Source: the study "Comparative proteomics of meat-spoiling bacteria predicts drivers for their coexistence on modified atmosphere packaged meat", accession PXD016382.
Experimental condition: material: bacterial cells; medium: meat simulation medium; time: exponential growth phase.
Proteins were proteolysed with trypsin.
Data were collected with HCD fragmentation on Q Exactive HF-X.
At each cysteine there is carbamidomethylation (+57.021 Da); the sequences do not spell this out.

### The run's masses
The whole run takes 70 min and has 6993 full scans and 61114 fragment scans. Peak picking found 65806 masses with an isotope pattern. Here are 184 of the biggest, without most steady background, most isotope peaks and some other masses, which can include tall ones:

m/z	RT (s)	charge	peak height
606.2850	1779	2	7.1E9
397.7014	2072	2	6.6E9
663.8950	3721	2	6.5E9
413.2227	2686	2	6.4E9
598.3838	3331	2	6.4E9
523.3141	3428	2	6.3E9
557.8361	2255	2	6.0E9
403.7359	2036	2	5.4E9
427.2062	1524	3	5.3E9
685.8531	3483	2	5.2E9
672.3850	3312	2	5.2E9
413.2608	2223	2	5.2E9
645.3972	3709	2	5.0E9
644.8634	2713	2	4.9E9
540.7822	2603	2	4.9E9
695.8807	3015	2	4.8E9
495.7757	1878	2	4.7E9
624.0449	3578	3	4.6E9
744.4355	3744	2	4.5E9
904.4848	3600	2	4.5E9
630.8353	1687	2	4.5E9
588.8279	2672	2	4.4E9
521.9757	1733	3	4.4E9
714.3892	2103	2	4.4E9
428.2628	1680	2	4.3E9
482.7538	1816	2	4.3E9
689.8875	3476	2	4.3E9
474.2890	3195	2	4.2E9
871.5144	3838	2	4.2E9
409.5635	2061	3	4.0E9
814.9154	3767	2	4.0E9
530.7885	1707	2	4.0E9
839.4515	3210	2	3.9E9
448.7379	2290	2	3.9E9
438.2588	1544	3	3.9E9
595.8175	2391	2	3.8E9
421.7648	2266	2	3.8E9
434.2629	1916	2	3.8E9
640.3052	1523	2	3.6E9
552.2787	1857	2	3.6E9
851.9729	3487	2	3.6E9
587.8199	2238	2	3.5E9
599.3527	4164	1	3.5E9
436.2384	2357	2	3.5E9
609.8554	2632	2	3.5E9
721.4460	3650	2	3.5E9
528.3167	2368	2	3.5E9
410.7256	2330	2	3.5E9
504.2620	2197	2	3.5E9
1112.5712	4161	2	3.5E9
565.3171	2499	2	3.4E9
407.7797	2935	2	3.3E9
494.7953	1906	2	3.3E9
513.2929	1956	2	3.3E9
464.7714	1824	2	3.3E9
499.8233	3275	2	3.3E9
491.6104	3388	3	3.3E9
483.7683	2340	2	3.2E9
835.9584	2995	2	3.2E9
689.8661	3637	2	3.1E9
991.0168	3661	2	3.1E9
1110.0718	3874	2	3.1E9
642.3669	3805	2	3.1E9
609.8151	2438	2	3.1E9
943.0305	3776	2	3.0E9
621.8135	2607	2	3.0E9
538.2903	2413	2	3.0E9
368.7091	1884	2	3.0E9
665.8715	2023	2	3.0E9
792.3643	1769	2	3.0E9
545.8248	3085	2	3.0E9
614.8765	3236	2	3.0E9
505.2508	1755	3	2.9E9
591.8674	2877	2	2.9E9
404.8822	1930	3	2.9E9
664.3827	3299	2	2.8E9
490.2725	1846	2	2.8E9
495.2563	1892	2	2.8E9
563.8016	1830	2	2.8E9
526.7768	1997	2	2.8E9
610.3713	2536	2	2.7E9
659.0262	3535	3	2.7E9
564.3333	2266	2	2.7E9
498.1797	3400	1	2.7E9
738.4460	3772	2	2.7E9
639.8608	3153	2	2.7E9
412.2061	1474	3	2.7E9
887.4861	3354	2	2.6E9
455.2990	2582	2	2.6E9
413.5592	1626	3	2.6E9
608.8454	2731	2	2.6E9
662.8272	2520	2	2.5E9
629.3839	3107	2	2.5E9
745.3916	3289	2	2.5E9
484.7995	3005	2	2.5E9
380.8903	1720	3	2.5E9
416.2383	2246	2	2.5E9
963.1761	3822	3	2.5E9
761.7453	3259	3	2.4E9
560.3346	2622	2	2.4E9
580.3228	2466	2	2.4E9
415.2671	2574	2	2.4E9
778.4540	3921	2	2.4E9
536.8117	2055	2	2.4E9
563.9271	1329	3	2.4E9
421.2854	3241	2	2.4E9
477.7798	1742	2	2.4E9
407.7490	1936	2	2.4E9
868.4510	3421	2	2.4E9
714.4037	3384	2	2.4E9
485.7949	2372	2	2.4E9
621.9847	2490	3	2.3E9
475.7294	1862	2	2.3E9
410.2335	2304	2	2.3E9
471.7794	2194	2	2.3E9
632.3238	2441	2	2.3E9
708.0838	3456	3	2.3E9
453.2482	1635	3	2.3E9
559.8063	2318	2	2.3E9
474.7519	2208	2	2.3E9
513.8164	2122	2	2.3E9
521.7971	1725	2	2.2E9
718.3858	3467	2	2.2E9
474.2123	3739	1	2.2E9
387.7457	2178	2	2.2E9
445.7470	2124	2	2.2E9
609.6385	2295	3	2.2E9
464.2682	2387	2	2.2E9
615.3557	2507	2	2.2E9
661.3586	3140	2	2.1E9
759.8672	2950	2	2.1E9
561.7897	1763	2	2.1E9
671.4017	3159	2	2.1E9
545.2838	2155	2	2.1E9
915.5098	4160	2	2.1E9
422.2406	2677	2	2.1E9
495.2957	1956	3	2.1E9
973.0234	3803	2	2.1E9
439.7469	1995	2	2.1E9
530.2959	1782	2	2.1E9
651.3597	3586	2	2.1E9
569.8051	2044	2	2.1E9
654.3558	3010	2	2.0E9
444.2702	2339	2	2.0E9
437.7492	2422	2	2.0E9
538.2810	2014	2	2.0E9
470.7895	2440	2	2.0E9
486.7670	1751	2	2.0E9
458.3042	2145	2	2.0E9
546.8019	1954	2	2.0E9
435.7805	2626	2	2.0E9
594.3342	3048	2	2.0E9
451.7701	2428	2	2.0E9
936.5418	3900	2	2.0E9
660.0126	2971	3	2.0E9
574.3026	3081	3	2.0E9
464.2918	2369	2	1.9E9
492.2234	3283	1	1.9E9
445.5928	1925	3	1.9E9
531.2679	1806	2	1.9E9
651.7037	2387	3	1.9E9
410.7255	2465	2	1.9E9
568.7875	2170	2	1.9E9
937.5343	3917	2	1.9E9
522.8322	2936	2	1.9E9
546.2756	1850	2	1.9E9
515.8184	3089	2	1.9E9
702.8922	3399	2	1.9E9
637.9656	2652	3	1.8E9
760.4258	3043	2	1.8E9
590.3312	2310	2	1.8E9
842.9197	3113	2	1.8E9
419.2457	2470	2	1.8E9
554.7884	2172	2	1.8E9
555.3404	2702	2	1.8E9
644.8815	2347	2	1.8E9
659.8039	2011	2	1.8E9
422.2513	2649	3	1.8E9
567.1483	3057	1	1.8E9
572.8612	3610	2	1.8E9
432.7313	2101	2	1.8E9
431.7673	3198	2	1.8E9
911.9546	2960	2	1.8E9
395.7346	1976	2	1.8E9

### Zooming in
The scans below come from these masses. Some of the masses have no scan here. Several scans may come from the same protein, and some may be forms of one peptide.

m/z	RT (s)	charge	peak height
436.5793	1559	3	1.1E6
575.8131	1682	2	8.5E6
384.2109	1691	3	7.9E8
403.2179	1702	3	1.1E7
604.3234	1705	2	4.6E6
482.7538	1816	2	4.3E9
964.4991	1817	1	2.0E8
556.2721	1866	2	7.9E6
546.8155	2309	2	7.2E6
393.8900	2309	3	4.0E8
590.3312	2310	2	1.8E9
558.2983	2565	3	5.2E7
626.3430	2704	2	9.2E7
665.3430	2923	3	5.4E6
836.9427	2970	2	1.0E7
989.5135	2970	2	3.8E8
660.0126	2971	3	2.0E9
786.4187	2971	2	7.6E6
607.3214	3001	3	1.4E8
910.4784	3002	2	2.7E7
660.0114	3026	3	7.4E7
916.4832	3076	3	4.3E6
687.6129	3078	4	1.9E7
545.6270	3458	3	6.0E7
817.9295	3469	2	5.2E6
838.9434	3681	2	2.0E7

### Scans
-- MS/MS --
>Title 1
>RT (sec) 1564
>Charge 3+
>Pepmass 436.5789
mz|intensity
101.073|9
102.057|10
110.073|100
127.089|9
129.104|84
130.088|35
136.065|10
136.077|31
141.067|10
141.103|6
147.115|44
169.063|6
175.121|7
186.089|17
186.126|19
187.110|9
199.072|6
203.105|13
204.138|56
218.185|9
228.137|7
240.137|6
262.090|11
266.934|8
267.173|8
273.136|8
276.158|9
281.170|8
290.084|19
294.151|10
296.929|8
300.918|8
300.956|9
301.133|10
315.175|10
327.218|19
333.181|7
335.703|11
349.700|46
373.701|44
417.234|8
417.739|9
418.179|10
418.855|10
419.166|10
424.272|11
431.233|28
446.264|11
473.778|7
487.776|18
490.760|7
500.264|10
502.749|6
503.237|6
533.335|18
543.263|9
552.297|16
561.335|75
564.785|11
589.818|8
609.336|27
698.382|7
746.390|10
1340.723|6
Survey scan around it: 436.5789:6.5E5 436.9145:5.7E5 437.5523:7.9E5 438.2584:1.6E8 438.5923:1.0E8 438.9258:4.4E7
Assigned peaks: {"147.115": "y(1)", "204.138": "y(2)", "333.181": "y(3)", "446.264": "y(4)", "609.336": "y(5)", "746.390": "y(6)", "373.701": "y(6)++", "490.760": "y(8)++", "327.218": "b(3)", "424.272": "b(4)", "561.335": "b(5)", "281.170": "b(5)++", "349.700": "b(6)++", "431.233": "b(7)++", "487.776": "b(8)++", "552.297": "b(9)++", "129.104": "y(1)-H2O", "130.088": "y(1)-NH3", "186.126": "y(2)-H2O", "187.110": "y(2)-NH3", "533.335": "a(5)", "273.136": "int. HY-CO", "301.133": "int. HY", "543.263": "int. HYLE", "102.057": "E immonium", "110.073": "H immonium", "136.077": "Y immonium"}
Assignment: RGIPHHYLEGK via the M+1 peak (confidence 99%)
From: Ornithine carbamoyltransferase (argF, A0AAW8R9Z6)

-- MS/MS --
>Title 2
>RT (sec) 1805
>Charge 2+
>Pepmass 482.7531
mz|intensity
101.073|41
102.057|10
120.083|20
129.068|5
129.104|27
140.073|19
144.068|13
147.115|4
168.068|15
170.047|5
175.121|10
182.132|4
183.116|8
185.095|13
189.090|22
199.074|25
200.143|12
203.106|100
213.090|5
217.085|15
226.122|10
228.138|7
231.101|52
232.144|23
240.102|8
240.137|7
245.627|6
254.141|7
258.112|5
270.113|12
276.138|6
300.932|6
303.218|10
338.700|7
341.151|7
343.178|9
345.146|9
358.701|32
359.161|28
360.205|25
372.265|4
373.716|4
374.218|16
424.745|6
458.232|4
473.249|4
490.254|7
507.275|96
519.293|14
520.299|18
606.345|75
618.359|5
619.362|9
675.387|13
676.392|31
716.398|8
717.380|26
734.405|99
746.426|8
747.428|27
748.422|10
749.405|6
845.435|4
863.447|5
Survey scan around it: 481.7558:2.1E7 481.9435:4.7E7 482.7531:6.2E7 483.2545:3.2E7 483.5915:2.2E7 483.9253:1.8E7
Assigned peaks: {"175.121": "y(1)", "232.144": "y(2)", "360.205": "y(3)", "507.275": "y(4)", "254.141": "y(4)++", "606.345": "y(5)", "734.405": "y(6)", "863.447": "y(7)", "231.101": "b(2)", "359.161": "b(3)", "458.232": "b(4)", "343.178": "y(3)-NH3", "245.627": "y(4)-NH3++", "717.380": "y(6)-NH3", "845.435": "y(7)-H2O", "213.090": "b(2)-H2O", "341.151": "b(3)-H2O", "203.106": "a(2)", "200.143": "int. QV-CO", "228.138": "int. QV", "240.102": "int. EQ-H2O", "258.112": "int. EQ", "276.138": "int. FQ", "101.073": "Q immonium", "102.057": "E immonium", "120.083": "F immonium"}
Assignment: TEQVFQGR (confidence 99%)
From: Ornithine carbamoyltransferase (argF, A0AAW8R9Z6)

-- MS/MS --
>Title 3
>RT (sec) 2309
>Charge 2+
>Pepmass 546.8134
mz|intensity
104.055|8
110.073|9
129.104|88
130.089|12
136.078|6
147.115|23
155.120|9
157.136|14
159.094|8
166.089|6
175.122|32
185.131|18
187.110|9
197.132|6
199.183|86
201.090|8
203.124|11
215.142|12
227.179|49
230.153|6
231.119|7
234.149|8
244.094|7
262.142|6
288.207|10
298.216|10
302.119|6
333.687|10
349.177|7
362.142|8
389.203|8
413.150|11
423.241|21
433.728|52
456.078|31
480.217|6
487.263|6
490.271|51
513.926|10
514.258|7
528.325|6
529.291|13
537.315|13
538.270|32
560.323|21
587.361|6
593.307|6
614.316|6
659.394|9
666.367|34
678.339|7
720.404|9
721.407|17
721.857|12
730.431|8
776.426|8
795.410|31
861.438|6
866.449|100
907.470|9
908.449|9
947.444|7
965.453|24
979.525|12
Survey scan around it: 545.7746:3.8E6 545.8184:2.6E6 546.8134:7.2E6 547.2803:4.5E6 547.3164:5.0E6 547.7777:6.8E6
Assigned peaks: {"175.122": "y(1)", "423.241": "y(3)", "538.270": "y(4)", "666.367": "y(5)", "333.687": "y(5)++", "795.410": "y(6)", "866.449": "y(7)", "433.728": "y(7)++", "490.271": "y(8)++", "227.179": "b(2)", "298.216": "b(3)", "389.203": "y(6)-H2O++", "199.183": "a(2)", "157.136": "int. LA-CO", "185.131": "int. LA", "201.090": "int. AE"}
Assignment: LLAEKDFTR (confidence 99%)
From: Ornithine carbamoyltransferase (argF, A0AAW8R9Z6)

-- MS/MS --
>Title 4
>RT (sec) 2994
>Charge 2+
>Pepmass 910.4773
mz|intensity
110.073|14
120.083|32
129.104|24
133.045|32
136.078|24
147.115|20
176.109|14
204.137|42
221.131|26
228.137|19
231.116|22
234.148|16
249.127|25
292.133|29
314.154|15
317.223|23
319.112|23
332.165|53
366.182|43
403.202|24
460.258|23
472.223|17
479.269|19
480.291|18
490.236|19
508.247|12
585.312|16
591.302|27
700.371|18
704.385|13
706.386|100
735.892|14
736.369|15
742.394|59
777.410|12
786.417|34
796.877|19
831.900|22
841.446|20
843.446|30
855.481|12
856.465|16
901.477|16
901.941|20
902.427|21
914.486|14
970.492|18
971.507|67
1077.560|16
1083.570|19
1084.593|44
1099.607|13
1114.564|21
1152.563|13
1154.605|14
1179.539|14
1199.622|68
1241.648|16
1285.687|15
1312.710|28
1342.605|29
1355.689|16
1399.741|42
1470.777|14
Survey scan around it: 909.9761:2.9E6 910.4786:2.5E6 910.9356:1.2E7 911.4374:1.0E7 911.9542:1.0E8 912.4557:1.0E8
Assigned peaks: {"147.115": "y(1)", "204.137": "y(2)", "317.223": "y(3)", "480.291": "y(4)", "706.386": "y(6)", "843.446": "y(7)", "914.486": "y(8)", "971.507": "y(9)", "1084.593": "y(10)", "1199.622": "y(11)", "1312.710": "y(12)", "1399.741": "y(13)", "700.371": "y(13)++", "1470.777": "y(14)", "735.892": "y(14)++", "786.417": "y(15)++", "249.127": "b(2)", "508.247": "b(5)", "1114.564": "b(11)", "129.104": "y(1)-H2O", "777.410": "y(15)-H2O++", "231.116": "b(2)-H2O", "332.165": "b(3)-H2O", "403.202": "b(4)-H2O", "490.236": "b(5)-H2O", "221.131": "a(2)", "901.477": "precursor-H2O++", "110.073": "H immonium", "120.083": "F immonium", "136.078": "Y immonium"}
Assignment: FTTASIDLGAHPEYLGK (confidence 99%)
From: Ornithine carbamoyltransferase (argF, A0AAW8R9Z6)

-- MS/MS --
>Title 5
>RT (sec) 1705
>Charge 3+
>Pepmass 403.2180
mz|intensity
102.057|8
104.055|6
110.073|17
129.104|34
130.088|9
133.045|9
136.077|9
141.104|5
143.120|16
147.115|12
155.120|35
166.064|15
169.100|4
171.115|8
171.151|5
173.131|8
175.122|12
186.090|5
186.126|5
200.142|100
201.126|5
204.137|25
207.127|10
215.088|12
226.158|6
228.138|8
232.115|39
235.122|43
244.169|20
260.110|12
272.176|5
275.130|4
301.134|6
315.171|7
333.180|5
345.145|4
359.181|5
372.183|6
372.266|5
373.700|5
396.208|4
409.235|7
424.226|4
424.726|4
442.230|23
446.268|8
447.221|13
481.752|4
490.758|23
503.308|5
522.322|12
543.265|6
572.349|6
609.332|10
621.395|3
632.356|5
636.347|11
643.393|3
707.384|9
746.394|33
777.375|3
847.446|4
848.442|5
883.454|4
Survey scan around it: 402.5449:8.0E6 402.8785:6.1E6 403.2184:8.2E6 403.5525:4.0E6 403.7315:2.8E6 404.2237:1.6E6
Assigned peaks: {"147.115": "y(1)", "204.137": "y(2)", "333.180": "y(3)", "446.268": "y(4)", "609.332": "y(5)", "746.394": "y(6)", "373.700": "y(6)++", "883.454": "y(7)", "442.230": "y(7)++", "490.758": "y(8)++", "228.138": "b(3)", "129.104": "y(1)-H2O", "130.088": "y(1)-NH3", "186.126": "y(2)-H2O", "315.171": "y(3)-H2O", "481.752": "y(8)-H2O++", "200.142": "a(3)", "372.183": "int. PHH", "543.265": "int. HYLE", "777.375": "int. PHHYLE", "102.057": "E immonium", "110.073": "H immonium", "136.077": "Y immonium"}
Assignment: AGVPHHYLEGK (confidence 99%)
From: a variant or close relative of Ornithine carbamoyltransferase (argF, A0AAW8R9Z6)
Probable second peptide in the scan: CVVTNEMKPK (3+), giving y(2) 244.169, b(2) 260.110, b(3) 359.181, y(3) 372.266, y(4) 503.308, y(5) 632.356, y(7) 847.446

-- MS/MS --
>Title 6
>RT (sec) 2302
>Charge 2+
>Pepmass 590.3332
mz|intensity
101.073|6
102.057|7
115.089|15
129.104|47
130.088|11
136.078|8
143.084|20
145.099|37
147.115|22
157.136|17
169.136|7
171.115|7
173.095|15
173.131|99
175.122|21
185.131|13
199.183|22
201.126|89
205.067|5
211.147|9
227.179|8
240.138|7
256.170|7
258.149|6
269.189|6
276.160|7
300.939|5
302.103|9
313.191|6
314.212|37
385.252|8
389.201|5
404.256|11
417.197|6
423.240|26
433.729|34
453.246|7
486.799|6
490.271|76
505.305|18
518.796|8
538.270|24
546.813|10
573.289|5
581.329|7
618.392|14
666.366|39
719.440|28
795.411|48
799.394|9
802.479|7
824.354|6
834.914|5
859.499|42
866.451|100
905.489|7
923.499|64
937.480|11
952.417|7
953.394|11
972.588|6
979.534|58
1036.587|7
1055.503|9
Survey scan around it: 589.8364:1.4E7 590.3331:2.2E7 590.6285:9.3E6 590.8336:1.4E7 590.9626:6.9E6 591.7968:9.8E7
Compared with scan 3, this peptide measures about 87.04 Da heavier. The two peak together, so the shorter may have broken off the longer in the ion source. Shared peaks include that scan's y(1), y(3), y(4), y(5), y(6), y(7), y(7)++ and y(8)++. Moved by the same mass: that scan's b(2) to 314.212 (b(3) here), b(3) to 385.252 (b(4) here).
Assigned peaks: {"175.122": "y(1)", "423.240": "y(3)", "538.270": "y(4)", "666.366": "y(5)", "795.411": "y(6)", "866.451": "y(7)", "433.729": "y(7)++", "979.534": "y(8)", "490.271": "y(8)++", "546.813": "y(9)++", "201.126": "b(2)", "314.212": "b(3)", "385.252": "b(4)", "389.201": "y(6)-H2O++", "173.131": "a(2)", "581.329": "precursor-H2O++", "157.136": "int. LA-CO", "185.131": "int. LA", "199.183": "int. LL-CO", "227.179": "int. LL", "240.138": "int. EK-H2O", "258.149": "int. EK", "102.057": "E immonium"}
Assignment: SLLAEKDFTR (confidence 99%)
From: Ornithine carbamoyltransferase (argF, A0AAW8R9Z6)

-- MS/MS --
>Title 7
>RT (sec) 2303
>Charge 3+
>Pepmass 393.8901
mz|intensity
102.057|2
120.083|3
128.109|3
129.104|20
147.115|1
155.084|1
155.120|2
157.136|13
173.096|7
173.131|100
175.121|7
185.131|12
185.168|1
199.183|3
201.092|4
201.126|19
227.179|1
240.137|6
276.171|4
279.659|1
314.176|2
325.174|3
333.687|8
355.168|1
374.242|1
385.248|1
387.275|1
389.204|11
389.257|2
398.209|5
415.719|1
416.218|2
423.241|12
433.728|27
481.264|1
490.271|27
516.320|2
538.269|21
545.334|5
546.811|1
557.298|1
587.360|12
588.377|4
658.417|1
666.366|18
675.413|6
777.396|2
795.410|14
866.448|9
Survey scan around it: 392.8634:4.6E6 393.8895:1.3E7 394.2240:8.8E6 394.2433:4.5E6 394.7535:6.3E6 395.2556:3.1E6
The same neutral mass as scan 6, at another charge and at about the same time. Recurring here: that scan's y(3), y(4), y(5), y(6), y(7), y(7)++, y(8)++ and y(9)++.
Assigned peaks: {"175.121": "y(1)", "276.171": "y(2)", "423.241": "y(3)", "538.269": "y(4)", "666.366": "y(5)", "333.687": "y(5)++", "795.410": "y(6)", "398.209": "y(6)++", "866.448": "y(7)", "433.728": "y(7)++", "490.271": "y(8)++", "546.811": "y(9)++", "201.126": "b(2)", "385.248": "b(4)", "325.174": "y(5)-NH3++", "777.396": "y(6)-H2O", "389.204": "y(6)-H2O++", "481.264": "y(8)-H2O++", "173.131": "a(2)", "157.136": "int. LA-CO", "185.131": "int. LA", "199.183": "int. LL-CO", "227.179": "int. LL", "314.176": "int. LAE", "102.057": "E immonium", "120.083": "F immonium"}
Assignment: SLLAEKDFTR (confidence 99%)
From: Ornithine carbamoyltransferase (argF, A0AAW8R9Z6)

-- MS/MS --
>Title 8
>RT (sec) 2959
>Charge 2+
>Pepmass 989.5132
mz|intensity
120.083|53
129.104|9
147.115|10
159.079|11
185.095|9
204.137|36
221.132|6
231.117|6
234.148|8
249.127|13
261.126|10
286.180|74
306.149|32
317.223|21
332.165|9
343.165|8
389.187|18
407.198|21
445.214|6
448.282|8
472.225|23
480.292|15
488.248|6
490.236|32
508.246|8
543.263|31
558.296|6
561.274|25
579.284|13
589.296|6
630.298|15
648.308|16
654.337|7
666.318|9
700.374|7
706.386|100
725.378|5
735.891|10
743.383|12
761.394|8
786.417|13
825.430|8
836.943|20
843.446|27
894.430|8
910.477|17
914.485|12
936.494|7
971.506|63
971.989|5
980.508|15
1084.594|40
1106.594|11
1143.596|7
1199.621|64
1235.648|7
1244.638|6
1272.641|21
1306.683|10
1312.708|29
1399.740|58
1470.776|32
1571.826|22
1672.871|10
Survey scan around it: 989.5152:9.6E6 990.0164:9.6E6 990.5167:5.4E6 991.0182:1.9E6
Against scan 4, this peptide measures about 158.07 Da heavier. The peaks in common include scan 4's y(10), y(11), y(12), y(13), y(13)++, y(14), y(14)++ and y(15)++. Shifted by that mass: scan 4's b(2) to 407.198 (b(4) here), b(5) to 666.318 (b(7) here), b(11) to 1272.641 (b(13) here).
Assigned peaks: {"147.115": "y(1)", "204.137": "y(2)", "317.223": "y(3)", "480.292": "y(4)", "706.386": "y(6)", "843.446": "y(7)", "914.485": "y(8)", "971.506": "y(9)", "1084.594": "y(10)", "1199.621": "y(11)", "1312.708": "y(12)", "1399.740": "y(13)", "700.374": "y(13)++", "1470.776": "y(14)", "735.891": "y(14)++", "1571.826": "y(15)", "786.417": "y(15)++", "1672.871": "y(16)", "836.943": "y(16)++", "910.477": "y(17)++", "159.079": "b(2)", "306.149": "b(3)", "407.198": "b(4)", "508.246": "b(5)", "579.284": "b(6)", "666.318": "b(7)", "894.430": "b(9)", "1272.641": "b(13)", "129.104": "y(1)-H2O", "825.430": "y(7)-H2O", "389.187": "b(4)-H2O", "490.236": "b(5)-H2O", "561.274": "b(6)-H2O", "648.308": "b(7)-H2O", "761.394": "b(8)-H2O", "1244.638": "a(13)", "980.508": "precursor-H2O++", "221.132": "int. FT-CO", "231.117": "int. FT-H2O", "249.127": "int. FT", "120.083": "F immonium"}
Assignment: SAFTTASIDLGAHPEYLGK (confidence 99%)
From: Ornithine carbamoyltransferase (argF, A0AAW8R9Z6)

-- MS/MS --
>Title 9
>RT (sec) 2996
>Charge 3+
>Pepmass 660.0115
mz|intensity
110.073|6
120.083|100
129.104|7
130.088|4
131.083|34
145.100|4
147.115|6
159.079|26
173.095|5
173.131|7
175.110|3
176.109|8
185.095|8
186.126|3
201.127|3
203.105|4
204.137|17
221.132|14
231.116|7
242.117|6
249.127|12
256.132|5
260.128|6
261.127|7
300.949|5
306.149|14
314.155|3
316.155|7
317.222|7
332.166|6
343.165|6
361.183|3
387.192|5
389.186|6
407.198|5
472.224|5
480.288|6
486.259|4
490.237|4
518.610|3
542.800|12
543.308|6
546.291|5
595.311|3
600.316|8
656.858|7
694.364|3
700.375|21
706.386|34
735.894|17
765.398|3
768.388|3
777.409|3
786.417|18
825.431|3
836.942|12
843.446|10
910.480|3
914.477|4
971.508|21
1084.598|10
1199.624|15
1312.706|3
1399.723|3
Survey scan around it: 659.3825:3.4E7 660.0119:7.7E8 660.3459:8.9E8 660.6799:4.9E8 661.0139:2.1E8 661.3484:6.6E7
Same neutral mass as scan 8, at another charge. The peaks in common include scan 8's y(10), y(11), y(12), y(13)++, y(14)++, y(15)++, y(16)++ and y(17)++.
Assigned peaks: {"147.115": "y(1)", "204.137": "y(2)", "317.222": "y(3)", "480.288": "y(4)", "706.386": "y(6)", "843.446": "y(7)", "914.477": "y(8)", "971.508": "y(9)", "486.259": "y(9)++", "1084.598": "y(10)", "542.800": "y(10)++", "1199.624": "y(11)", "600.316": "y(11)++", "1312.706": "y(12)", "656.858": "y(12)++", "700.375": "y(13)++", "735.894": "y(14)++", "786.417": "y(15)++", "836.942": "y(16)++", "910.480": "y(17)++", "159.079": "b(2)", "306.149": "b(3)", "407.198": "b(4)", "129.104": "y(1)-H2O", "130.088": "y(1)-NH3", "186.126": "y(2)-H2O", "825.431": "y(7)-H2O", "777.409": "y(15)-H2O++", "389.186": "b(4)-H2O", "490.237": "b(5)-H2O", "131.083": "a(2)", "145.100": "int. TA-CO", "173.095": "int. TA", "173.131": "int. SI-CO", "175.110": "int. TT-CO", "185.095": "int. TT-H2O", "201.127": "int. SI", "203.105": "int. TT", "221.132": "int. FT-CO", "231.116": "int. FT-H2O", "242.117": "int. TAS-H2O", "249.127": "int. FT", "260.128": "int. TAS", "316.155": "int. SID", "387.192": "int. ASID", "110.073": "H immonium", "120.083": "F immonium"}
Assignment: SAFTTASIDLGAHPEYLGK (confidence 99%)
From: Ornithine carbamoyltransferase (argF, A0AAW8R9Z6)

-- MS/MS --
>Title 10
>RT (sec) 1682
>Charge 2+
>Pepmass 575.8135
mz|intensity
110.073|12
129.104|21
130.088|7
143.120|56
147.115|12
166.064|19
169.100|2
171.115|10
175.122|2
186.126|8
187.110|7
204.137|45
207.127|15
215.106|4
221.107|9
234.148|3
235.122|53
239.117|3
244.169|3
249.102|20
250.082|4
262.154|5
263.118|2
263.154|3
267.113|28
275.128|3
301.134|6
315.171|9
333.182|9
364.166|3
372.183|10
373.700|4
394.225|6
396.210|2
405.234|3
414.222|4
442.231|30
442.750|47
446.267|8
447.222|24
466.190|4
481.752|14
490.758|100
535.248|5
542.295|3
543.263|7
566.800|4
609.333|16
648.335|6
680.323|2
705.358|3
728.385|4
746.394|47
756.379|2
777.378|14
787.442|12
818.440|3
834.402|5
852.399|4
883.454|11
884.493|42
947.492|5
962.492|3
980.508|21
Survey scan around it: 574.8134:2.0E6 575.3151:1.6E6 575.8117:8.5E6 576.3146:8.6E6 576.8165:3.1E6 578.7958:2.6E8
Assigned peaks: {"147.115": "y(1)", "204.137": "y(2)", "333.182": "y(3)", "446.267": "y(4)", "609.333": "y(5)", "746.394": "y(6)", "373.700": "y(6)++", "883.454": "y(7)", "442.231": "y(7)++", "980.508": "y(8)", "490.758": "y(8)++", "171.115": "b(2)", "405.234": "b(4)", "542.295": "b(5)", "705.358": "b(6)", "818.440": "b(7)", "947.492": "b(8)", "129.104": "y(1)-H2O", "130.088": "y(1)-NH3", "186.126": "y(2)-H2O", "187.110": "y(2)-NH3", "315.171": "y(3)-H2O", "728.385": "y(6)-H2O", "962.492": "y(8)-H2O", "481.752": "y(8)-H2O++", "143.120": "a(2)", "207.127": "int. PH-CO", "235.122": "int. PH", "275.128": "int. HH", "301.134": "int. HY", "372.183": "int. PHH", "414.222": "int. HYL", "535.248": "int. PHHY", "543.263": "int. HYLE", "648.335": "int. PHHYL", "777.378": "int. PHHYLE", "110.073": "H immonium"}
Assignment: GIPHHYLEGK (confidence 99%)
From: Ornithine carbamoyltransferase (argF, A0AAW8R9Z6)

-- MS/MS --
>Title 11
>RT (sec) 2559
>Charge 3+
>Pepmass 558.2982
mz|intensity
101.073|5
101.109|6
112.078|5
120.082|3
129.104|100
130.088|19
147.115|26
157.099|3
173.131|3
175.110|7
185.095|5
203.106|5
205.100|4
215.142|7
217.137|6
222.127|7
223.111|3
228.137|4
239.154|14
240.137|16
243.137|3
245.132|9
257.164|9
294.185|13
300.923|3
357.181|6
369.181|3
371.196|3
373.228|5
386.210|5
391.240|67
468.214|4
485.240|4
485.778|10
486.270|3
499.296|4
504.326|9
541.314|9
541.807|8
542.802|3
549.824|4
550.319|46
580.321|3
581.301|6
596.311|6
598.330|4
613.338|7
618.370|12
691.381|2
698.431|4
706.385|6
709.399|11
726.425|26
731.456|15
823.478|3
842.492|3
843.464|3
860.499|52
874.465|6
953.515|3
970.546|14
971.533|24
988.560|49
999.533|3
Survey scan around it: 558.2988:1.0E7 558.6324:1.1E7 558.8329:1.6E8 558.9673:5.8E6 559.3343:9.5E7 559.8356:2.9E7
Assigned peaks: nothing assigned
Assignment: none found

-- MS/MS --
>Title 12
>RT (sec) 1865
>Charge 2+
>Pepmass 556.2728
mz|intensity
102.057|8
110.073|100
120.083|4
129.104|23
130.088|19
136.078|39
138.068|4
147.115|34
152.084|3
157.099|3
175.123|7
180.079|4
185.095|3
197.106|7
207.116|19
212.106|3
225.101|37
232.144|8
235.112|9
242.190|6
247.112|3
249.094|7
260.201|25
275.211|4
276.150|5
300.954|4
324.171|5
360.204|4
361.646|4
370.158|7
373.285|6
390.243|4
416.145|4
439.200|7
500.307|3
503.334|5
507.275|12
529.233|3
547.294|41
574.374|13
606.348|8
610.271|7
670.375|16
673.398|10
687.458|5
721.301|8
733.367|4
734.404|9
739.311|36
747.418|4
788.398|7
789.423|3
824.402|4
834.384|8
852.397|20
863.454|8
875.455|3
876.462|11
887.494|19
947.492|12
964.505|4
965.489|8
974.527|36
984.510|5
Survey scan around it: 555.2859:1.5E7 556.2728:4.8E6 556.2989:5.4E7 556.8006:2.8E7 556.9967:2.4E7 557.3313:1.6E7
Compared with scan 2, this peptide measures about 147.04 Da heavier. Shared peaks include scan 2's y(1), y(2), y(3), y(4), y(5), y(6) and y(7).
Assigned peaks: {"175.123": "y(1)", "232.144": "y(2)", "360.204": "y(3)", "507.275": "y(4)", "606.348": "y(5)", "734.404": "y(6)", "863.454": "y(7)", "964.505": "y(8)", "249.094": "b(2)", "185.095": "b(2)-CH4SO", "102.057": "E immonium", "120.083": "F immonium"}
Assignment: M[Oxidation]TEQVFQGR (confidence 90%)
From: Ornithine carbamoyltransferase (argF, A0AAW8R9Z6)

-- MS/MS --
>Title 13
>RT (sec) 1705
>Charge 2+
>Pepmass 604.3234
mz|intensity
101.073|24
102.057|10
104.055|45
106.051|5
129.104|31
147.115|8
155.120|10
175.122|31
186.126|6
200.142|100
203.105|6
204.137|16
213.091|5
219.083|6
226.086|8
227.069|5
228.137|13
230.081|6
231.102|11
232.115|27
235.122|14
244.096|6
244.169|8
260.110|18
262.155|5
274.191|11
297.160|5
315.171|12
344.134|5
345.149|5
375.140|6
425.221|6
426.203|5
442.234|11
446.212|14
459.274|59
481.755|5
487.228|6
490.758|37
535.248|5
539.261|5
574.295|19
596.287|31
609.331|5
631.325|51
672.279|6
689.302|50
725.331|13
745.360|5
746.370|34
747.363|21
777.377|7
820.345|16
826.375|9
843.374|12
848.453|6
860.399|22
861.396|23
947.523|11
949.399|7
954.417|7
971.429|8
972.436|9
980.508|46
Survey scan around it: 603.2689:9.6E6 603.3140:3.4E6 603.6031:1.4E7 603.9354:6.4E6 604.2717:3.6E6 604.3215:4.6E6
Same neutral mass as scan 5, at another charge and at about the same time. The peaks in common include that scan's b(3), y(1), y(2), y(5), y(7)++ and y(8)++.
Assigned peaks: {"147.115": "y(1)", "204.137": "y(2)", "609.331": "y(5)", "442.234": "y(7)++", "980.508": "y(8)", "490.758": "y(8)++", "228.137": "b(3)", "129.104": "y(1)-H2O", "186.126": "y(2)-H2O", "315.171": "y(3)-H2O", "481.755": "y(8)-H2O++", "101.073": "a(2)", "200.142": "a(3)", "535.248": "int. PHHY", "777.377": "int. PHHYLE", "102.057": "E immonium"}
Assignment: AGVPHHYLEGK (confidence 99%)
From: a variant or close relative of Ornithine carbamoyltransferase (argF, A0AAW8R9Z6)

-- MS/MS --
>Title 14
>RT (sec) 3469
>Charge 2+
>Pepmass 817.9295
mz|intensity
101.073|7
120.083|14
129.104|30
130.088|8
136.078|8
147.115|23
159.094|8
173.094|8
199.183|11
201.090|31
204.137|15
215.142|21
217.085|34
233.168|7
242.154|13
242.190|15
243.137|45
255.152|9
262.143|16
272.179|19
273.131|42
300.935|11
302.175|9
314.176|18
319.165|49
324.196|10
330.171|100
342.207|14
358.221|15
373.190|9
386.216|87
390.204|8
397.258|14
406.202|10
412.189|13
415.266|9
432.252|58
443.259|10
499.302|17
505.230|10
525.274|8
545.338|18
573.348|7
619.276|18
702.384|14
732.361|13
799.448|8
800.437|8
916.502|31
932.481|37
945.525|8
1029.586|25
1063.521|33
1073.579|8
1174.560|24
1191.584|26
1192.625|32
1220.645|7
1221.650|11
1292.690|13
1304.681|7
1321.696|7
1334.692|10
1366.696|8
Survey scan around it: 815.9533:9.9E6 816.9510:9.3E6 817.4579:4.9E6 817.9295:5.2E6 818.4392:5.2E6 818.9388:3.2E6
Assigned peaks: {"147.115": "y(1)", "397.258": "y(3)", "916.502": "y(8)", "1029.586": "y(9)", "1321.696": "y(11)", "201.090": "b(2)", "314.176": "b(3)", "129.104": "y(1)-H2O", "130.088": "y(1)-NH3", "242.190": "y(2)-H2O", "1304.681": "y(11)-NH3", "800.437": "b(7)-H2O", "173.094": "a(2)", "120.083": "F immonium", "136.078": "Y immonium"}
Assignment: AELEYLVDFSAHLK (confidence 90%)
From: Ornithine carbamoyltransferase (argF, A0AAW8R9Z6)
Probable second peptide in the scan: TDLIQMISLNDQDK (2+), giving b(2) 217.085, y(2) 262.143, b(3) 330.171, y(3) 390.204, b(4) 443.259, y(4) 505.230, y(5) 619.276, y(6) 732.361, y(8) 932.481, y(9) 1063.521, y(10) 1191.584

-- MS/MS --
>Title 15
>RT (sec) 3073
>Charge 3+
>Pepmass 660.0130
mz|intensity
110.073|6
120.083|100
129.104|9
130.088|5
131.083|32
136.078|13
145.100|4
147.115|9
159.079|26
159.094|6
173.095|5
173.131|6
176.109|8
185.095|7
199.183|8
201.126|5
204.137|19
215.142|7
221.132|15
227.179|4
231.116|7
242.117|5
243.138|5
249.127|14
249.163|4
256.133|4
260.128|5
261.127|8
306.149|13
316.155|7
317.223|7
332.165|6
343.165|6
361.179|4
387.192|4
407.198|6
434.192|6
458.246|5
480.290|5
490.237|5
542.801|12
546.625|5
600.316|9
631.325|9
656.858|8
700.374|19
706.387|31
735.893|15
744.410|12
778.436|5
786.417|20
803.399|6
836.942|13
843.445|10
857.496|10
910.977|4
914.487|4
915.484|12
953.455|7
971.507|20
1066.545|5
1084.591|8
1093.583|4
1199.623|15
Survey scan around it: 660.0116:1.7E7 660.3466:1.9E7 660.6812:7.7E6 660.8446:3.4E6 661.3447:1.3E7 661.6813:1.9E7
Same precursor as scan 9. The peaks in common include that scan's y(10)++, y(11), y(11)++, y(12)++, y(13)++, y(14)++, y(15)++ and y(16)++.
Assigned peaks: {"147.115": "y(1)", "204.137": "y(2)", "317.223": "y(3)", "480.290": "y(4)", "706.387": "y(6)", "843.445": "y(7)", "914.487": "y(8)", "971.507": "y(9)", "1084.591": "y(10)", "542.801": "y(10)++", "1199.623": "y(11)", "600.316": "y(11)++", "656.858": "y(12)++", "700.374": "y(13)++", "735.893": "y(14)++", "786.417": "y(15)++", "836.942": "y(16)++", "159.079": "b(2)", "306.149": "b(3)", "407.198": "b(4)", "129.104": "y(1)-H2O", "130.088": "y(1)-NH3", "490.237": "b(5)-H2O", "131.083": "a(2)", "145.100": "int. TA-CO", "173.095": "int. TA", "173.131": "int. SI-CO", "201.126": "int. SI", "221.132": "int. FT-CO", "231.116": "int. FT-H2O", "242.117": "int. TAS-H2O", "249.127": "int. FT", "260.128": "int. TAS", "316.155": "int. SID", "361.179": "int. TTAS", "387.192": "int. ASID", "110.073": "H immonium", "120.083": "F immonium", "136.078": "Y immonium"}
Assignment: SAFTTASIDLGAHPEYLGK (confidence 99%)
From: Ornithine carbamoyltransferase (argF, A0AAW8R9Z6)

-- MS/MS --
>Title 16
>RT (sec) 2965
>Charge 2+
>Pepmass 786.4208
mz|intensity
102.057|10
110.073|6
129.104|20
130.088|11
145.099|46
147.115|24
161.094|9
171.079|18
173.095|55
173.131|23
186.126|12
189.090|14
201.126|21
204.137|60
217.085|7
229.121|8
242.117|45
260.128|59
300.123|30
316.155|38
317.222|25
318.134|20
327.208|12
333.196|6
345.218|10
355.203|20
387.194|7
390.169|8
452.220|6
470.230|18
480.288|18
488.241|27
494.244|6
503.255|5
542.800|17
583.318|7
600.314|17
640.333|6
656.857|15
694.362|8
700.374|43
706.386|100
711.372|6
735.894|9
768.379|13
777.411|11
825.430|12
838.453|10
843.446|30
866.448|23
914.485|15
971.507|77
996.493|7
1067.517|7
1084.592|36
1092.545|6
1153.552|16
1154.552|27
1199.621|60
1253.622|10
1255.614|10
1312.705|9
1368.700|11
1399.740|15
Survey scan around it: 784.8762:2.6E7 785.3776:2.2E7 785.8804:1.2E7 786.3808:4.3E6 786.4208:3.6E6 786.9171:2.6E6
Relative to scan 4, the neutral mass is about 248.11 Da lighter. The peaks in common include that scan's y(8), y(9), y(10), y(11), y(12), y(13), y(13)++ and y(14)++. Moved by the same mass: scan 4's b(5) to 260.128 (b(3) here), b(11) to 866.448 (b(9) here).
Assigned peaks: {"147.115": "y(1)", "204.137": "y(2)", "317.222": "y(3)", "480.288": "y(4)", "706.386": "y(6)", "843.446": "y(7)", "914.485": "y(8)", "971.507": "y(9)", "1084.592": "y(10)", "542.800": "y(10)++", "1199.621": "y(11)", "600.314": "y(11)++", "1312.705": "y(12)", "656.857": "y(12)++", "1399.740": "y(13)", "700.374": "y(13)++", "735.894": "y(14)++", "173.095": "b(2)", "260.128": "b(3)", "488.241": "b(5)", "866.448": "b(9)", "1092.545": "b(11)", "1255.614": "b(12)", "1368.700": "b(13)", "129.104": "y(1)-H2O", "130.088": "y(1)-NH3", "186.126": "y(2)-H2O", "825.430": "y(7)-H2O", "242.117": "b(3)-H2O", "355.203": "b(4)-H2O", "470.230": "b(5)-H2O", "583.318": "b(6)-H2O", "640.333": "b(7)-H2O", "711.372": "b(8)-H2O", "145.099": "a(2)", "838.453": "a(9)", "777.411": "precursor-H2O++", "173.131": "int. SI-CO", "201.126": "int. SI", "229.121": "int. ID", "316.155": "int. SID", "387.194": "int. ASID", "390.169": "int. PEY", "503.255": "int. PEYL", "102.057": "E immonium", "110.073": "H immonium"}
Assignment: TASIDLGAHPEYLGK (confidence 99%)
From: Ornithine carbamoyltransferase (argF, A0AAW8R9Z6)

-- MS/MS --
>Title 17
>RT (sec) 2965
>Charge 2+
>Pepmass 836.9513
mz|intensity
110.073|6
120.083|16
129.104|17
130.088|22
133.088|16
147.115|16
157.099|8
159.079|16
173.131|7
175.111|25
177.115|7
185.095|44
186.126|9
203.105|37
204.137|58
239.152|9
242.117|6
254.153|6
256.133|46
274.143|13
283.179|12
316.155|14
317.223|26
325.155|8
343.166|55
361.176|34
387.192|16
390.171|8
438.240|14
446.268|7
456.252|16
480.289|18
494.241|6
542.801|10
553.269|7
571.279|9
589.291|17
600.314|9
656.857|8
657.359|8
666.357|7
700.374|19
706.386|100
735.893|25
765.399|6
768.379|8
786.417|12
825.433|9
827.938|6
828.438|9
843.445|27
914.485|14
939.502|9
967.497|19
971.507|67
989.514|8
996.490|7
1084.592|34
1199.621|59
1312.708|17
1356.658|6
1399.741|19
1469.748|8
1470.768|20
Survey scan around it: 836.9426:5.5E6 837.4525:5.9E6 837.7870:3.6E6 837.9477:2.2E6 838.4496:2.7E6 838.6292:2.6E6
Against scan 16, this peptide measures about 101.06 Da heavier. The two peak together, so the shorter may have broken off the longer in the ion source. Recurring here: scan 16's y(10)++, y(11), y(11)++, y(12), y(12)++, y(13), y(13)++ and y(14)++. Moved by the same mass: that scan's b(5) to 589.291 (b(6) here), b(9) to 967.497 (b(10) here), b(12) to 1356.658 (b(13) here), b(13) to 1469.748 (b(14) here).
Assigned peaks: {"147.115": "y(1)", "204.137": "y(2)", "317.223": "y(3)", "480.289": "y(4)", "706.386": "y(6)", "843.445": "y(7)", "914.485": "y(8)", "971.507": "y(9)", "1084.592": "y(10)", "542.801": "y(10)++", "1199.621": "y(11)", "600.314": "y(11)++", "1312.708": "y(12)", "656.857": "y(12)++", "1399.741": "y(13)", "700.374": "y(13)++", "1470.768": "y(14)", "735.893": "y(14)++", "786.417": "y(15)++", "203.105": "b(2)", "274.143": "b(3)", "361.176": "b(4)", "589.291": "b(6)", "967.497": "b(10)", "1356.658": "b(13)", "1469.748": "b(14)", "129.104": "y(1)-H2O", "130.088": "y(1)-NH3", "186.126": "y(2)-H2O", "825.433": "y(7)-H2O", "185.095": "b(2)-H2O", "256.133": "b(3)-H2O", "343.166": "b(4)-H2O", "456.252": "b(5)-H2O", "571.279": "b(6)-H2O", "175.111": "a(2)", "939.502": "a(10)", "827.938": "precursor-H2O++", "159.079": "int. AS", "316.155": "int. SID", "387.192": "int. ASID", "390.171": "int. PEY", "110.073": "H immonium", "657.359": "y(12)++ isotope", "828.438": "precursor-H2O++ isotope"}
Assignment: TTASIDLGAHPEYLGK (confidence 90%)
From: Ornithine carbamoyltransferase (argF, A0AAW8R9Z6)

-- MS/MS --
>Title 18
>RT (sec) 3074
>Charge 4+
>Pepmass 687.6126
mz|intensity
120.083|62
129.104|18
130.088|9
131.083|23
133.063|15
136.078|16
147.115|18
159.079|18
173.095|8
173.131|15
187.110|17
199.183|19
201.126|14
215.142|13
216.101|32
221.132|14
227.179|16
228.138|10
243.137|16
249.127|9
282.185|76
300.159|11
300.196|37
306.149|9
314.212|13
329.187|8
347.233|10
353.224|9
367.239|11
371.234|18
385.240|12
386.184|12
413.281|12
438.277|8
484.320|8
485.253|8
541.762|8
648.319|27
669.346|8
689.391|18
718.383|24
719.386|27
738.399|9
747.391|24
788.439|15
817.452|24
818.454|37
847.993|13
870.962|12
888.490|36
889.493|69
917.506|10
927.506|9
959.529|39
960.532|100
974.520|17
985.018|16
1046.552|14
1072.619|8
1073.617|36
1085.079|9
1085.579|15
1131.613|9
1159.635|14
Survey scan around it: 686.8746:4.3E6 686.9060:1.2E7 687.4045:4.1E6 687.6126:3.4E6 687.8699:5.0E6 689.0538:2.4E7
Compared with scan 15, the neutral mass is about 769.40 Da heavier. The peaks in common include scan 15's b(2), b(3) and y(1). Moved by the same mass, divided by the ion's charge: that scan's y(10)++ to 927.506 (y(17)++ here), y(11)++ to 985.018 (y(18)++ here), y(13)++ to 1085.079 (y(20)++ here).
Assigned peaks: {"147.115": "y(1)", "738.399": "y(13)++", "870.962": "y(16)++", "927.506": "y(17)++", "985.018": "y(18)++", "1085.079": "y(20)++", "159.079": "b(2)", "306.149": "b(3)", "129.104": "y(1)-H2O", "130.088": "y(1)-NH3", "187.110": "y(2)-NH3", "300.196": "y(3)-NH3", "131.083": "a(2)", "120.083": "F immonium", "136.078": "Y immonium", "1085.579": "y(20)++ isotope"}
Assignment: SAFTTASIDLGAHPEYLGKN[Deamidated]DIQLGK (confidence 70%); alternatively SAFTTASIDLGAHPEYLGKNDIQ[Deamidated]LGK (confidence 5%)
Localization is not certain.
From: Ornithine carbamoyltransferase (argF, A0AAW8R9Z6), if the peptide is right

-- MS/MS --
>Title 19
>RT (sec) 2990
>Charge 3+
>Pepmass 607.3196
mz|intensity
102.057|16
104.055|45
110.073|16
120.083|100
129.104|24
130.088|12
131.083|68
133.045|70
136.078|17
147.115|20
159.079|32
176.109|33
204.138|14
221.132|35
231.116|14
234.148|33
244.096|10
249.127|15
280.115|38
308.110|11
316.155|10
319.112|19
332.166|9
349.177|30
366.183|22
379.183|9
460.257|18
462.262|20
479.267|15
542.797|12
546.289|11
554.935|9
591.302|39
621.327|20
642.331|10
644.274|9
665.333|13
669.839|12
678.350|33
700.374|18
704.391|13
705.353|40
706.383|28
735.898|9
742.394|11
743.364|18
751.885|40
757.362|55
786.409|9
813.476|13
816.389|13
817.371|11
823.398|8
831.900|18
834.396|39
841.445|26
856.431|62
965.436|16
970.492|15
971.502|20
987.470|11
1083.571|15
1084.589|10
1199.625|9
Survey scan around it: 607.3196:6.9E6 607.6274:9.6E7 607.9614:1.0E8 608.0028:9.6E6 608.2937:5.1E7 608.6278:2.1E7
The same neutral mass as scan 4, at another charge and at about the same time. The peaks in common include that scan's y(2), y(6), y(9), y(10), y(11), y(13)++, y(14)++ and y(15)++.
Assigned peaks: {"147.115": "y(1)", "204.138": "y(2)", "706.383": "y(6)", "971.502": "y(9)", "1084.589": "y(10)", "542.797": "y(10)++", "1199.625": "y(11)", "700.374": "y(13)++", "735.898": "y(14)++", "786.409": "y(15)++", "249.127": "b(2)", "621.327": "b(6)", "129.104": "y(1)-H2O", "130.088": "y(1)-NH3", "591.302": "y(11)-H2O++", "231.116": "b(2)-H2O", "332.166": "b(3)-H2O", "743.364": "b(14)-H2O++", "221.132": "a(2)", "316.155": "int. SID", "102.057": "E immonium", "110.073": "H immonium", "120.083": "F immonium", "136.078": "Y immonium"}
Assignment: FTTASIDLGAHPEYLGK (confidence 99%)
From: Ornithine carbamoyltransferase (argF, A0AAW8R9Z6)

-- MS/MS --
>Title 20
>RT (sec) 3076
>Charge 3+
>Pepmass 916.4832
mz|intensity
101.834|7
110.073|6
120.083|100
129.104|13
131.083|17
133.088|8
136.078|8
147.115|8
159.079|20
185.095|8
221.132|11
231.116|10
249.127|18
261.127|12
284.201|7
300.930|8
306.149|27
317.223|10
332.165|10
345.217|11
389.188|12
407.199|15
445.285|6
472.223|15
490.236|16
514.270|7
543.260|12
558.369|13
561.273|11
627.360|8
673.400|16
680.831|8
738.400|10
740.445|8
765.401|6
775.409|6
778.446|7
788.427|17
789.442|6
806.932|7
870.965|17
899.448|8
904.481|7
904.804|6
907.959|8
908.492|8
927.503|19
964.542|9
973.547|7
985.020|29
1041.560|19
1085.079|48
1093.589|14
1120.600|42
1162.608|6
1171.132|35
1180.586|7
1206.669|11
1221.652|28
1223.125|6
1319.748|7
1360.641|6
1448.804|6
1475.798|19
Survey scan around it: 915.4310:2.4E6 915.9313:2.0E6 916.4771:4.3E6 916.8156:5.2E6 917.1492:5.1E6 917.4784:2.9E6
Against scan 15, this peptide measures about 769.41 Da heavier. The peaks in common include that scan's b(2), b(3), b(4), y(1) and y(3). Moved by the same mass, divided by the ion's charge: scan 15's y(2) to 973.547 (y(9) here), y(6) to 1475.798 (y(13) here), y(10)++ to 927.503 (y(17)++ here), y(11)++ to 985.020 (y(18)++ here), y(12)++ to 1041.560 (y(19)++ here).
Assigned peaks: {"147.115": "y(1)", "317.223": "y(3)", "445.285": "y(4)", "558.369": "y(5)", "673.400": "y(6)", "788.427": "y(7)", "973.547": "y(9)", "1475.798": "y(13)", "738.400": "y(13)++", "806.932": "y(14)++", "870.965": "y(16)++", "927.503": "y(17)++", "985.020": "y(18)++", "1041.560": "y(19)++", "1085.079": "y(20)++", "1120.600": "y(21)++", "1171.132": "y(22)++", "1221.652": "y(23)++", "159.079": "b(2)", "306.149": "b(3)", "407.199": "b(4)", "129.104": "y(1)-H2O", "1162.608": "y(22)-NH3++", "389.188": "b(4)-H2O", "490.236": "b(5)-H2O", "561.273": "b(6)-H2O", "131.083": "a(2)", "221.132": "int. FT-CO", "231.116": "int. FT-H2O", "249.127": "int. FT", "110.073": "H immonium", "120.083": "F immonium", "136.078": "Y immonium"}
Assignment: SAFTTASIDLGAHPEYLGKN[Deamidated]DIQLGK (confidence 99%)
From: Ornithine carbamoyltransferase (argF, A0AAW8R9Z6)

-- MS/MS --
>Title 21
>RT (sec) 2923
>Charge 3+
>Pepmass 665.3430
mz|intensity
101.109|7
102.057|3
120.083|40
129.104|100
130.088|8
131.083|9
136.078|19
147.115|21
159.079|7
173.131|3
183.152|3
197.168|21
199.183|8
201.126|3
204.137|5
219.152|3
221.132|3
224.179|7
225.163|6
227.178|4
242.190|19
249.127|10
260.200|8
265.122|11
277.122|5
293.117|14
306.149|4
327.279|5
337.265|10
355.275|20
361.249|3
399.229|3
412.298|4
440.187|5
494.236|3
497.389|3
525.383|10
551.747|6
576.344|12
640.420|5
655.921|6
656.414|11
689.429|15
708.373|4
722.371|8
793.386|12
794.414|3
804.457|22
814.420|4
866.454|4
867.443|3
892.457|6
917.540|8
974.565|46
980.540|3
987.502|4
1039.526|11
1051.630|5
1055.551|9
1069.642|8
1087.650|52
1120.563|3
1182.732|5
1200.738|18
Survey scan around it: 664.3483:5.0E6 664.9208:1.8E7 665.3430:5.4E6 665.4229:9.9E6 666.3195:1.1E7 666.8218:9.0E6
Assigned peaks: {"147.115": "y(1)", "204.137": "y(2)", "987.502": "y(9)", "708.373": "y(13)++", "794.414": "y(15)++", "159.079": "b(2)", "306.149": "b(3)", "129.104": "y(1)-H2O", "130.088": "y(1)-NH3", "131.083": "a(2)", "101.109": "K immonium", "102.057": "E immonium", "120.083": "F immonium", "136.078": "Y immonium"}
Assignment: SAFTTASIDLGAHP[Oxidation]EYLGK (confidence 30%); alternatively SAFTTASIDLGAH[Oxidation]PEYLGK (confidence 5%)
Localization is not certain.
From: Ornithine carbamoyltransferase (argF, A0AAW8R9Z6), if the peptide is right

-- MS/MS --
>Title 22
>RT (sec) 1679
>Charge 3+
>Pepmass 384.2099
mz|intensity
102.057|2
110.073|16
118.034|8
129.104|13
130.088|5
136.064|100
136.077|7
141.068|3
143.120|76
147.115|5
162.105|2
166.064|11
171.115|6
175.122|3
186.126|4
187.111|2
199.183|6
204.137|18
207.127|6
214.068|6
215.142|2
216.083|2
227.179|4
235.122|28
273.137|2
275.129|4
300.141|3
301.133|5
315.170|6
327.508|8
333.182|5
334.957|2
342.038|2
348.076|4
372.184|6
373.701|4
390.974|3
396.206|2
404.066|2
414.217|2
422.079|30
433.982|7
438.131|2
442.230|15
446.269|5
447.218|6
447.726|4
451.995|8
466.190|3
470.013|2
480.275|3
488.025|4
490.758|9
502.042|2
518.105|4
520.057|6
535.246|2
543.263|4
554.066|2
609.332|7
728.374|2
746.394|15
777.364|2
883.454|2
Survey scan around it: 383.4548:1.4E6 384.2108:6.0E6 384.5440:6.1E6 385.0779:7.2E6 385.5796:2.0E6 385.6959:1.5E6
The same neutral mass as scan 10, at another charge and at about the same time. Recurring here: that scan's y(3), y(4), y(5), y(6), y(6)++, y(7), y(7)++ and y(8)++.
Assigned peaks: {"147.115": "y(1)", "204.137": "y(2)", "333.182": "y(3)", "446.269": "y(4)", "609.332": "y(5)", "746.394": "y(6)", "373.701": "y(6)++", "883.454": "y(7)", "442.230": "y(7)++", "490.758": "y(8)++", "327.508": "y(8)+++", "171.115": "b(2)", "129.104": "y(1)-H2O", "130.088": "y(1)-NH3", "186.126": "y(2)-H2O", "187.111": "y(2)-NH3", "315.170": "y(3)-H2O", "143.120": "a(2)", "372.184": "int. PHH", "414.217": "int. HYL", "535.246": "int. PHHY", "543.263": "int. HYLE", "102.057": "E immonium", "110.073": "H immonium", "136.077": "Y immonium"}
Assignment: GIPHHYLEGK (confidence 99%)
From: Ornithine carbamoyltransferase (argF, A0AAW8R9Z6)

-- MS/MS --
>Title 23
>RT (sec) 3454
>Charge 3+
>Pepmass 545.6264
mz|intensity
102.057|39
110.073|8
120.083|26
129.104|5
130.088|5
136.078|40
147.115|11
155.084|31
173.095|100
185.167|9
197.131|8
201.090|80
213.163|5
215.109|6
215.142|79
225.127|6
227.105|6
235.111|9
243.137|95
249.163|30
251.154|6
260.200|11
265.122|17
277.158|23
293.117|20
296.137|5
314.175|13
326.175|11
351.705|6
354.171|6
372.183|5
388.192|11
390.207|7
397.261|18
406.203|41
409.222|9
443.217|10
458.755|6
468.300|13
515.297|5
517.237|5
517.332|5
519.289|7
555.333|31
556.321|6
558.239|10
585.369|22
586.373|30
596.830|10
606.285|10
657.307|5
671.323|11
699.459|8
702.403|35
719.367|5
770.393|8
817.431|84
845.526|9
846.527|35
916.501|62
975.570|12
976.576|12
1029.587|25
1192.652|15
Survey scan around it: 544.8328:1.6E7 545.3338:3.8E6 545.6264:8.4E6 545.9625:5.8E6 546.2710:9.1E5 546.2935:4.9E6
The same neutral mass as scan 14, in a different charge state and at about the same time. Shared peaks include scan 14's b(2), b(3), y(1), y(3), y(8) and y(9).
Assigned peaks: {"147.115": "y(1)", "260.200": "y(2)", "397.261": "y(3)", "468.300": "y(4)", "555.333": "y(5)", "702.403": "y(6)", "351.705": "y(6)++", "817.431": "y(7)", "409.222": "y(7)++", "916.501": "y(8)", "458.755": "y(8)++", "1029.587": "y(9)", "515.297": "y(9)++", "1192.652": "y(10)", "596.830": "y(10)++", "201.090": "b(2)", "314.175": "b(3)", "443.217": "b(4)", "606.285": "b(5)", "719.367": "b(6)", "129.104": "y(1)-H2O", "130.088": "y(1)-NH3", "173.095": "a(2)", "185.167": "int. LV-CO", "213.163": "int. LV", "215.142": "int. EL-CO", "225.127": "int. EL-H2O", "235.111": "int. FS", "243.137": "int. EL", "249.163": "int. YL-CO", "251.154": "int. HL", "265.122": "int. EY-CO", "277.158": "int. YL", "293.117": "int. EY", "296.137": "int. SAH", "354.171": "int. ELE-H2O", "372.183": "int. ELE", "388.192": "int. LEY-H2O", "406.203": "int. LEY", "519.289": "int. LEYL", "102.057": "E immonium", "110.073": "H immonium", "120.083": "F immonium", "136.078": "Y immonium"}
Assignment: AELEYLVDFSAHLK (confidence 99%)
From: Ornithine carbamoyltransferase (argF, A0AAW8R9Z6)

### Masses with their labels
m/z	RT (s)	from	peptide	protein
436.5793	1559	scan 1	RGIPHHYLEGK via the M+1 peak	argF
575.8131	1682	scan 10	GIPHHYLEGK	argF
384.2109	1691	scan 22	GIPHHYLEGK	argF
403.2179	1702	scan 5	AGVPHHYLEGK	a variant or close relative of argF
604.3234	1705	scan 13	AGVPHHYLEGK	a variant or close relative of argF
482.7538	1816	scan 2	TEQVFQGR	argF
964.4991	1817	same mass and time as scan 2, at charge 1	TEQVFQGR	argF
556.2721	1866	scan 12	M[Oxidation]TEQVFQGR	argF
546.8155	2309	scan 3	LLAEKDFTR	argF
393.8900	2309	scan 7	SLLAEKDFTR	argF
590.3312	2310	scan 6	SLLAEKDFTR	argF
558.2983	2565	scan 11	unknown	-
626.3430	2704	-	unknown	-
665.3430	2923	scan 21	SAFTTASIDLGAHP[Oxidation]EYLGK (only a guess)	argF, if the peptide is right
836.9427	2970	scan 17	TTASIDLGAHPEYLGK	argF
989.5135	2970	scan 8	SAFTTASIDLGAHPEYLGK	argF
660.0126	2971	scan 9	SAFTTASIDLGAHPEYLGK	argF
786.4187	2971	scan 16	TASIDLGAHPEYLGK	argF
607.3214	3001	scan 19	FTTASIDLGAHPEYLGK	argF
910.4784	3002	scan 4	FTTASIDLGAHPEYLGK	argF
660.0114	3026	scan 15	SAFTTASIDLGAHPEYLGK	argF
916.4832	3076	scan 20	SAFTTASIDLGAHPEYLGKN[Deamidated]DIQLGK	argF
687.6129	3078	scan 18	SAFTTASIDLGAHPEYLGKN[Deamidated]DIQLGK (uncertain)	argF, if the peptide is right
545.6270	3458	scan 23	AELEYLVDFSAHLK	argF
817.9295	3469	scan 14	AELEYLVDFSAHLK	argF
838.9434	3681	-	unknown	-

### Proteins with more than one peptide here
- Scans 1, 2, 3, 4, 5, 6, 7, 8, 9, 10, 12, 13, 14, 15, 16, 17, 19, 20, 22 and 23: 13 peptides of Ornithine carbamoyltransferase (argF, A0AAW8R9Z6) or of its close relatives. Scans 18 and 21 may belong here too.